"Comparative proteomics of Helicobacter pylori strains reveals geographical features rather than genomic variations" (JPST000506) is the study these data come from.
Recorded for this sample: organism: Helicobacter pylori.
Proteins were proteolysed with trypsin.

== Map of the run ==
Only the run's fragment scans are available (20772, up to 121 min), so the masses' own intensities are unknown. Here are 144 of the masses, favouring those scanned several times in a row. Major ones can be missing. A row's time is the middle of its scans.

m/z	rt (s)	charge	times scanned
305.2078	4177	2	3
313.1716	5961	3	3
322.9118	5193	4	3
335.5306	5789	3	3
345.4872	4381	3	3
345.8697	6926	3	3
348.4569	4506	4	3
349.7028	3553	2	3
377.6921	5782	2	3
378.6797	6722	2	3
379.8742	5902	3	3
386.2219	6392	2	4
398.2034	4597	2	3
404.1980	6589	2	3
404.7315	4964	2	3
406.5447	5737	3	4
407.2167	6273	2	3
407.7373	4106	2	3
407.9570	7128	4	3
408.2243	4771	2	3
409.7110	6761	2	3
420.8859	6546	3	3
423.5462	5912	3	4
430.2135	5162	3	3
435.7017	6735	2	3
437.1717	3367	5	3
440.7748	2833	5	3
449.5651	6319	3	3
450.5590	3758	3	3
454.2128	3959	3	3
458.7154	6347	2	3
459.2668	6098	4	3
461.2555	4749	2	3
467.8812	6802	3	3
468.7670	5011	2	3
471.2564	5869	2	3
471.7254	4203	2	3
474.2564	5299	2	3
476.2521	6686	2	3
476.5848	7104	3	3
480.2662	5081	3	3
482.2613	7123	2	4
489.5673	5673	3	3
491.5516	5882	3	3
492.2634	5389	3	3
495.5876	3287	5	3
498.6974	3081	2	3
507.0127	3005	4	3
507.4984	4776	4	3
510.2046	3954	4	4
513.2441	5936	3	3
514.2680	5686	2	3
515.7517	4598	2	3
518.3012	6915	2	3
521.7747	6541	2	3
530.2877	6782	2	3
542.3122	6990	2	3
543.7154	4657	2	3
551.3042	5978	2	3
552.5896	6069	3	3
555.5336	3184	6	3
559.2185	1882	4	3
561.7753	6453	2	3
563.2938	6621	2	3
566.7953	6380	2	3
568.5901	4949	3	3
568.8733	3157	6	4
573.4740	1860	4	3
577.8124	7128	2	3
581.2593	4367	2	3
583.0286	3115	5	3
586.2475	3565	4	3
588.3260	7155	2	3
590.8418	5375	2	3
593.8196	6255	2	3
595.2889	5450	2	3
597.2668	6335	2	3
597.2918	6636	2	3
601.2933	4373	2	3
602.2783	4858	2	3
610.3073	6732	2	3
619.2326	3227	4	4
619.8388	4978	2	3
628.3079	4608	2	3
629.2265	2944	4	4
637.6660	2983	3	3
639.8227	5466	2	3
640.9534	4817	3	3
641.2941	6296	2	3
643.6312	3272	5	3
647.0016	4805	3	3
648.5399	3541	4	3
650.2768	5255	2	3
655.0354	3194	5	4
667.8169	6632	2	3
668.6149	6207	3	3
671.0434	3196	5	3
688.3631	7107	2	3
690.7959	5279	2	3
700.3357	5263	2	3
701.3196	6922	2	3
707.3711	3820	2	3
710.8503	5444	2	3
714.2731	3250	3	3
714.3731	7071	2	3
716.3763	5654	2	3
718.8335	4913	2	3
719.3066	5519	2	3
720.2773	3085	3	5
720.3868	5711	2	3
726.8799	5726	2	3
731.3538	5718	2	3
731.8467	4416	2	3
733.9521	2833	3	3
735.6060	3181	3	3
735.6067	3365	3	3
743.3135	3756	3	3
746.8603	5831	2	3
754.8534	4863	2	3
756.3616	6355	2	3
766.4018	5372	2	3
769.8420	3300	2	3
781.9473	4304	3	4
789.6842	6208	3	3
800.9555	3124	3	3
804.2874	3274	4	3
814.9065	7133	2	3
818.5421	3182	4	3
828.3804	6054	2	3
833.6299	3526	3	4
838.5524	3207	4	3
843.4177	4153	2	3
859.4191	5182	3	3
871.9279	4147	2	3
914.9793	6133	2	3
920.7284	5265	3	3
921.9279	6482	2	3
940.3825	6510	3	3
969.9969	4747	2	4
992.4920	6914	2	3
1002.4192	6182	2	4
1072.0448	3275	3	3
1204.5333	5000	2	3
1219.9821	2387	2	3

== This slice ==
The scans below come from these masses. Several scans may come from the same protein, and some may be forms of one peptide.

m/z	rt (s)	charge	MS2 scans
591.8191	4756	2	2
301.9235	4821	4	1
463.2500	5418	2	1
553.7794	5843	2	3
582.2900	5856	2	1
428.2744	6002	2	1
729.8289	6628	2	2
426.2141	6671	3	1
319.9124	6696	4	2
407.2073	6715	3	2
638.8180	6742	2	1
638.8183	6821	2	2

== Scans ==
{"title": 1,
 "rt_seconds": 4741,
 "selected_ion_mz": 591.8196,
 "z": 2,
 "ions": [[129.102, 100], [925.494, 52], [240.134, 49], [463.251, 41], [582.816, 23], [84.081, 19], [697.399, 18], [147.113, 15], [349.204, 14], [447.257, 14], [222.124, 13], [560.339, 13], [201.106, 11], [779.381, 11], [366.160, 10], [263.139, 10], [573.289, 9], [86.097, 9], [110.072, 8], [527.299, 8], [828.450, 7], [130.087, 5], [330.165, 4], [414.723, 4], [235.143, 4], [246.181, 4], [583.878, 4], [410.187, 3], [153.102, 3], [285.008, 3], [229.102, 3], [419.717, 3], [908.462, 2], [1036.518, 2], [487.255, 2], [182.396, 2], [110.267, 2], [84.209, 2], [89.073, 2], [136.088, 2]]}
Best match: EKPMHISNVK, near certain, 99%
What each peak is: 147.113 (y1), 246.181 (y2), 447.257 (y4), 560.339 (y5), 697.399 (y6), 349.204 (y6 2+), 828.450 (y7), 414.723 (y7 2+), 925.494 (y8), 463.251 (y8 2+), 527.299 (y9 2+), 1036.518 (b9), 129.102 (y1-H2O), 130.087 (y1-NH3), 908.462 (y8-NH3), 240.134 (b2-H2O), 582.816 (prec-H2O 2+), 201.106 (int PM-CO), 229.102 (int PM), 366.160 (int PMH), 84.081 (imm(K-NH3)), 86.097 (imm(L/I)), 110.072 (imm(H))

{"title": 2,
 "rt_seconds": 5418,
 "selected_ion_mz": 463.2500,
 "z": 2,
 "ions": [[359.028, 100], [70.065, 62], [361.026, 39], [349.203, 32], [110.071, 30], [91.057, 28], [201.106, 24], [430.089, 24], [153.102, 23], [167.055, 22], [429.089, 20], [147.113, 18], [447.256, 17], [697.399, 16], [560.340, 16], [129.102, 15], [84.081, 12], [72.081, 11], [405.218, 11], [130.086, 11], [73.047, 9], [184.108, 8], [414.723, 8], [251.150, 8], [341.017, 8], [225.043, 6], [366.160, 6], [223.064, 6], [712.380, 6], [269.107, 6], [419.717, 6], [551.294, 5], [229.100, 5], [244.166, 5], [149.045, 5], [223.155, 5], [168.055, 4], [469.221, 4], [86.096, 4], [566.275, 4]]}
Compared with scan 1, the neutral mass is about 257.14 Da lighter. Recurring here: scan 1's y1, y4, y5, y6, y6 2+ and y7 2+.
Best match: PMHISNVK, near certain, 99%
What each peak is: 147.113 (y1), 447.256 (y4), 560.340 (y5), 697.399 (y6), 349.203 (y6 2+), 414.723 (y7 2+), 229.100 (b2), 366.160 (b3), 566.275 (b5), 129.102 (y1-H2O), 130.086 (y1-NH3), 201.106 (a2), 223.155 (int HI-CO), 251.150 (int HI), 269.107 (int MH), 469.221 (int MHIS), 70.065 (imm(P)), 72.081 (imm(V)), 84.081 (imm(K-NH3)), 86.096 (imm(L/I)), 110.071 (imm(H))

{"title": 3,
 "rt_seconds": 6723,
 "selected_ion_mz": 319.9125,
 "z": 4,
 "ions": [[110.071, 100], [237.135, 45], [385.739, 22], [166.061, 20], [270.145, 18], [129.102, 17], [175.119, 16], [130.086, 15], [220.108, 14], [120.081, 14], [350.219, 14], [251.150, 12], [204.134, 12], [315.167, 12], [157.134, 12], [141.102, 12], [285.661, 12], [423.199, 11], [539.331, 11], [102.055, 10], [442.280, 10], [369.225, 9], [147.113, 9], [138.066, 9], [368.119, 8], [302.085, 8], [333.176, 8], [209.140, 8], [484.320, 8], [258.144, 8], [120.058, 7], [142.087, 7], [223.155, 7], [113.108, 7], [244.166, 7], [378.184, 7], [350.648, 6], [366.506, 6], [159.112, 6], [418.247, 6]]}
Best match: VHLNLHDDE(+57.02)K, long shot, 30%; else VHLNLH(+57.02)DDEK, long shot, 5%
What each peak is for the first candidate: 147.113 (y1), 333.176 (y2), 350.648 (y5 2+), 237.135 (b2), 350.219 (b3), 129.102 (y1-H2O), 130.086 (y1-NH3), 315.167 (y2-H2O), 209.140 (a2), 368.119 (int HDD), 110.071 (imm(H))

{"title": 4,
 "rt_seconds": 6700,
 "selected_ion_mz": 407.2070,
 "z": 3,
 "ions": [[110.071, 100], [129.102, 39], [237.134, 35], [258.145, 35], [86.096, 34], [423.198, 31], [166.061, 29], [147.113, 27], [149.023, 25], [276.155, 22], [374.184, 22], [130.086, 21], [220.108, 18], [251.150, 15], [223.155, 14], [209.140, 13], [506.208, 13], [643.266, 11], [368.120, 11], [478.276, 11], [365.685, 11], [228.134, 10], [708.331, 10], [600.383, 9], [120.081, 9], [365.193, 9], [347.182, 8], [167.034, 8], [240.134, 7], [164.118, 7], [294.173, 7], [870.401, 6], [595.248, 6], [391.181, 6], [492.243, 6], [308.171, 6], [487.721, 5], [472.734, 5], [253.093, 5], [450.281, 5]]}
Best match: VHLNLHDDEK, near certain, 99%
What each peak is: 147.113 (y1), 276.155 (y2), 391.181 (y3), 506.208 (y4), 643.266 (y5), 870.401 (y7), 492.243 (y8 2+), 374.184 (y9 3+), 237.134 (b2), 472.734 (b8 2+), 129.102 (y1-H2O), 130.086 (y1-NH3), 258.145 (y2-H2O), 209.140 (a2), 223.155 (int HL-CO), 228.134 (int LN), 251.150 (int HL), 253.093 (int HD), 365.193 (int HLN), 368.120 (int HDD), 478.276 (int HLNL), 86.096 (imm(L/I)), 110.071 (imm(H))

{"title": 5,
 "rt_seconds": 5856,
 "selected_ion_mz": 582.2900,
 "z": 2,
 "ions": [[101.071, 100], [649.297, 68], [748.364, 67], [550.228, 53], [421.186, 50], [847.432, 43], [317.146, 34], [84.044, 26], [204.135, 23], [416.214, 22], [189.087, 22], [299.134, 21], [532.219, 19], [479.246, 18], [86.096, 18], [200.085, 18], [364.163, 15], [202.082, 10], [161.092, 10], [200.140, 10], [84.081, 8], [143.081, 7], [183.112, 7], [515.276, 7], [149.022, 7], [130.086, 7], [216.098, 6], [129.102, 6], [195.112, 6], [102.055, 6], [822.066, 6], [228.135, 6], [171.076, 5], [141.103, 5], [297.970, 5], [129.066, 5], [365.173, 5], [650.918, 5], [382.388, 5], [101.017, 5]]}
Best match: unknown

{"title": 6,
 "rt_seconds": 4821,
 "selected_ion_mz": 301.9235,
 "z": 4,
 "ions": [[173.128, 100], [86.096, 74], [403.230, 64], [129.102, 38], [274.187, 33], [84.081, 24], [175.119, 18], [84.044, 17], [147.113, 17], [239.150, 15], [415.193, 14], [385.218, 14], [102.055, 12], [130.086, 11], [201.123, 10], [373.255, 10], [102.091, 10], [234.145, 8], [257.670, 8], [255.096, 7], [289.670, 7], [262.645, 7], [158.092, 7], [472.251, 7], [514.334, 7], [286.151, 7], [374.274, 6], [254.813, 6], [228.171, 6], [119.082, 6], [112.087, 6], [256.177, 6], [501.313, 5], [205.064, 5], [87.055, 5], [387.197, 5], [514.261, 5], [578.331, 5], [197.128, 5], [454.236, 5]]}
Best match: VREELGM(+15.99)VKK, near certain, 99%
What each peak is: 147.113 (y1), 374.274 (y3), 578.331 (y5), 289.670 (y5 2+), 256.177 (b2), 385.218 (b3), 514.261 (b4), 129.102 (y1-H2O), 130.086 (y1-NH3), 514.334 (y5-CH4SO), 257.670 (y5-CH4SO 2+), 239.150 (b2-NH3), 415.193 (int REE), 84.044 (imm(E-H2O)), 84.081 (imm(K-NH3)), 86.096 (imm(L/I)), 102.055 (imm(E)), 112.087 (imm(R-NH3))

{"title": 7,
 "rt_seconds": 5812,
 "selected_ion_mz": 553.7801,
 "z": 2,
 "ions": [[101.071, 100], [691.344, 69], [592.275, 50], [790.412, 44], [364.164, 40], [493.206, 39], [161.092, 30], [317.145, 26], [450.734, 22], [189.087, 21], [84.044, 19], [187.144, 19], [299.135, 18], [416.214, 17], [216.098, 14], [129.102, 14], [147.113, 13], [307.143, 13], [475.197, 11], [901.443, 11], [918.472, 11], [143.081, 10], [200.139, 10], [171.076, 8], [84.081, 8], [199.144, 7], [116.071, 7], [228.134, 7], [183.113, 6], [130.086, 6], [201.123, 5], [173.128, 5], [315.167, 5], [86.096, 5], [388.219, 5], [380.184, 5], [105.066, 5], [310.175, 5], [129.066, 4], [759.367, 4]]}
Best match: TSQVVVEGC(+57.02)K, near certain, 99%
What each peak is: 147.113 (y1), 307.143 (y2), 364.164 (y3), 493.206 (y4), 592.275 (y5), 691.344 (y6), 790.412 (y7), 918.472 (y8), 189.087 (b2), 317.145 (b3), 416.214 (b4), 129.102 (y1-H2O), 130.086 (y1-NH3), 475.197 (y4-H2O), 901.443 (y8-NH3), 450.734 (y8-H2O 2+), 171.076 (b2-H2O), 299.135 (b3-H2O), 161.092 (a2), 388.219 (a4), 199.144 (int VV), 200.139 (int QV-CO), 216.098 (int SQ), 228.134 (int QV), 315.167 (int SQV), 84.044 (imm(E-H2O)), 84.081 (imm(K-NH3)), 101.071 (imm(Q))

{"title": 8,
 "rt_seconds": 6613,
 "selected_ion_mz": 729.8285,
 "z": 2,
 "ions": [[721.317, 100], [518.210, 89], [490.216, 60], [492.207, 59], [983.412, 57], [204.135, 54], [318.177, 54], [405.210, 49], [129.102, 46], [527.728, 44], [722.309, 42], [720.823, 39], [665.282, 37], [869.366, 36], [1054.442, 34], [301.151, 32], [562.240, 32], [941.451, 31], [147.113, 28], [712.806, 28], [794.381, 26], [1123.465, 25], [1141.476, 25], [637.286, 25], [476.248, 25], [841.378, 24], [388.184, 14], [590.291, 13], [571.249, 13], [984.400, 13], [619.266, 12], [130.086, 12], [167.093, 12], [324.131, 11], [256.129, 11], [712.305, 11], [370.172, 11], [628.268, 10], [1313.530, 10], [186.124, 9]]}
Best match: (+57.02)-HEGHFGFNASNGK, likely, 65%
What each peak is: 147.113 (y1), 204.135 (y2), 318.177 (y3), 405.210 (y4), 476.248 (y5), 590.291 (y6), 794.381 (y8), 941.451 (y9), 324.131 (b2), 518.210 (b4), 665.282 (b5), 722.309 (b6), 869.366 (b7), 983.412 (b8), 492.207 (b8 2+), 1054.442 (b9), 527.728 (b9 2+), 1141.476 (b10), 571.249 (b10 2+), 628.268 (b11 2+), 129.102 (y1-H2O), 130.086 (y1-NH3), 186.124 (y2-H2O), 301.151 (y3-NH3), 388.184 (y4-NH3), 1123.465 (b10-H2O), 562.240 (b10-H2O 2+), 619.266 (b11-H2O 2+), 167.093 (a1), 490.216 (a4), 637.286 (a5), 841.378 (a7), 720.823 (prec-H2O 2+), 721.317 (prec-NH3 2+)

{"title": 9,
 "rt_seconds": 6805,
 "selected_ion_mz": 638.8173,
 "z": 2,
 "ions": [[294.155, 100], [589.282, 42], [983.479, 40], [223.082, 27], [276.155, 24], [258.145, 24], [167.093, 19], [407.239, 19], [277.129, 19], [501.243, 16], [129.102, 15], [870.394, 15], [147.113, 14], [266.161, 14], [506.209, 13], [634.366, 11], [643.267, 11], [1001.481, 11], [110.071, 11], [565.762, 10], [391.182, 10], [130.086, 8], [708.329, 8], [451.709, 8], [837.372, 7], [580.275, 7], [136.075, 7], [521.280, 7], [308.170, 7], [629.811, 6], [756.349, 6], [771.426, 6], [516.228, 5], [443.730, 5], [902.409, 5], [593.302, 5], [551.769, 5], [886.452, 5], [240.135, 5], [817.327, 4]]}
Relative to scan 4, this peptide measures about 57.02 Da heavier. Shared peaks include that scan's y1, y2, y3, y4, y5 and y7. Shifted by that mass, divided by the ion's charge: scan 4's b2 to 294.155, b8 2+ to 501.243.
Best match: VH(+57.02)LNLHDDEK, very likely, 85%
What each peak is: 147.113 (y1), 276.155 (y2), 391.182 (y3), 506.209 (y4), 643.267 (y5), 756.349 (y6), 870.394 (y7), 983.479 (y8), 589.282 (y9 2+), 294.155 (b2), 407.239 (b3), 521.280 (b4), 634.366 (b5), 771.426 (b6), 886.452 (b7), 443.730 (b7 2+), 1001.481 (b8), 501.243 (b8 2+), 565.762 (b9 2+), 129.102 (y1-H2O), 130.086 (y1-NH3), 258.145 (y2-H2O), 580.275 (y9-H2O 2+), 266.161 (a2), 629.811 (prec-H2O 2+), 308.170 (int H(+57.02)L), 110.071 (imm(H))

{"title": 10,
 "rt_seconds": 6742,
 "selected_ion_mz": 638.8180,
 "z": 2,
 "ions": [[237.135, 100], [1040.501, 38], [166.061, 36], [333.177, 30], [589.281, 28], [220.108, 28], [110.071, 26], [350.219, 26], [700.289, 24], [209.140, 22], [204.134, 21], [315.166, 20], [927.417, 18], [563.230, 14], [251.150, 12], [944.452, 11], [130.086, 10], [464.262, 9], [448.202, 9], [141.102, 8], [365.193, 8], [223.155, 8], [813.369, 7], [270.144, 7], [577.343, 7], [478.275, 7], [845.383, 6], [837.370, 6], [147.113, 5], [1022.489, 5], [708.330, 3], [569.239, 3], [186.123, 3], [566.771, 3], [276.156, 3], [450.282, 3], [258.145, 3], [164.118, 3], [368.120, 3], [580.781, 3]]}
Compared with scan 4, the neutral mass is about 57.02 Da heavier. Recurring here: that scan's b2 and y1. Moved by the same mass: scan 4's y2 to 333.177, y3 to 448.202, y4 to 563.230, y5 to 700.289, y7 to 927.417.
Best match: VHLNLHDDE(+57.02)K, toss-up, 55%; else VHLNLHDDEK(+57.02), long shot, 15%
What each peak is for the first candidate: 147.113 (y1), 333.177 (y2), 448.202 (y3), 563.230 (y4), 700.289 (y5), 813.369 (y6), 927.417 (y7), 1040.501 (y8), 589.281 (y9 2+), 237.135 (b2), 350.219 (b3), 464.262 (b4), 577.343 (b5), 944.452 (b8), 130.086 (y1-NH3), 315.166 (y2-H2O), 1022.489 (y8-H2O), 209.140 (a2), 223.155 (int HL-CO), 251.150 (int HL), 365.193 (int HLN), 368.120 (int HDD), 478.275 (int HLNL), 110.071 (imm(H))

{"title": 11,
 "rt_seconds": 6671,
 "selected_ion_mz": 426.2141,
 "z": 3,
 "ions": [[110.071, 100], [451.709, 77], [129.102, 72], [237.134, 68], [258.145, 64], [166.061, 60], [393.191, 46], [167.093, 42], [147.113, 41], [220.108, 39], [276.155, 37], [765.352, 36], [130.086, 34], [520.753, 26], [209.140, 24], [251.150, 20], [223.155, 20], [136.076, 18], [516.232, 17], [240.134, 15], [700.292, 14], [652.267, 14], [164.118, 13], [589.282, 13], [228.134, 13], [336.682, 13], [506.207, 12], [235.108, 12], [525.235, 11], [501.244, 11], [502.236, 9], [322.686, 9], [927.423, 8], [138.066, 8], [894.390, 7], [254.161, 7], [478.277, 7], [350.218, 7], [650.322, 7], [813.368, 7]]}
Same neutral mass as scan 9, at another charge, but 2 min earlier. A modification may sit on another residue here, which would move the fragments between the two sites. The peaks in common include that scan's b8 2+, y1, y2, y4 and y9 2+.
Best match: VHLNLH(+57.02)DDEK, very likely, 90%
What each peak is: 147.113 (y1), 276.155 (y2), 506.207 (y4), 700.292 (y5), 813.368 (y6), 927.423 (y7), 520.753 (y8 2+), 589.282 (y9 2+), 393.191 (y9 3+), 237.134 (b2), 350.218 (b3), 501.244 (b8 2+), 129.102 (y1-H2O), 130.086 (y1-NH3), 258.145 (y2-H2O), 209.140 (a2), 223.155 (int HL-CO), 228.134 (int LN), 251.150 (int HL), 478.277 (int HLNL), 110.071 (imm(H))

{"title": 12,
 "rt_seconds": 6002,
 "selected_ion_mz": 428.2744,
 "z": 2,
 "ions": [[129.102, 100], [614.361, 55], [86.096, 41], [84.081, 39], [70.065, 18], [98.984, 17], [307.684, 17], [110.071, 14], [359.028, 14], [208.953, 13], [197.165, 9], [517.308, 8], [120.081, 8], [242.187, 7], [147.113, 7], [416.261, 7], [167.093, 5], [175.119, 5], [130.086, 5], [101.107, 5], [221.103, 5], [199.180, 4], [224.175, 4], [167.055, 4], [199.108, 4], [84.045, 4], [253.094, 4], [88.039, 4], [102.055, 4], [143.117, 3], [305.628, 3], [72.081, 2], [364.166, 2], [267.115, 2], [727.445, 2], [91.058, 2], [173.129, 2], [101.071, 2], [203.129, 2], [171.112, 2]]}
Best match: KIPTGAIR, very likely, 90%
What each peak is: 175.119 (y1), 416.261 (y4), 517.308 (y5), 614.361 (y6), 307.684 (y6 2+), 727.445 (y7), 242.187 (b2), 224.175 (b2-H2O), 101.107 (a1), 70.065 (imm(P)), 84.081 (imm(K-NH3)), 86.096 (imm(L/I))

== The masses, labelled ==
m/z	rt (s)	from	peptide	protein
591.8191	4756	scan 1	EKPMHISNVK	rplX
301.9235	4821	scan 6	VREELGM(+15.99)VKK	lpp20
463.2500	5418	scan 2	PMHISNVK	rplX
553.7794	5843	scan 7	TSQVVVEGC(+57.02)K	rplX
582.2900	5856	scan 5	unknown	-
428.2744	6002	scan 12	KIPTGAIR	flhA
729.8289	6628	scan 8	(+57.02)-HEGHFGFNASNGK (uncertain)	groEL, if the peptide is right
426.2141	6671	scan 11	VHLNLH(+57.02)DDEK	groEL
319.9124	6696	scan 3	VHLNLHDDE(+57.02)K (only a guess)	groEL, if the peptide is right
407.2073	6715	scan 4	VHLNLHDDEK	groEL
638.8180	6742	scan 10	VHLNLHDDE(+57.02)K (uncertain)	groEL, if the peptide is right
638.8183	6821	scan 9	VH(+57.02)LNLHDDEK	groEL

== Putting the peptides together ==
- Scans 1, 2 and 7: 3 peptides of Large ribosomal subunit protein uL24 (rplX, P56049). These scans cover residues 32-41 and 62-71 of its 73 residues.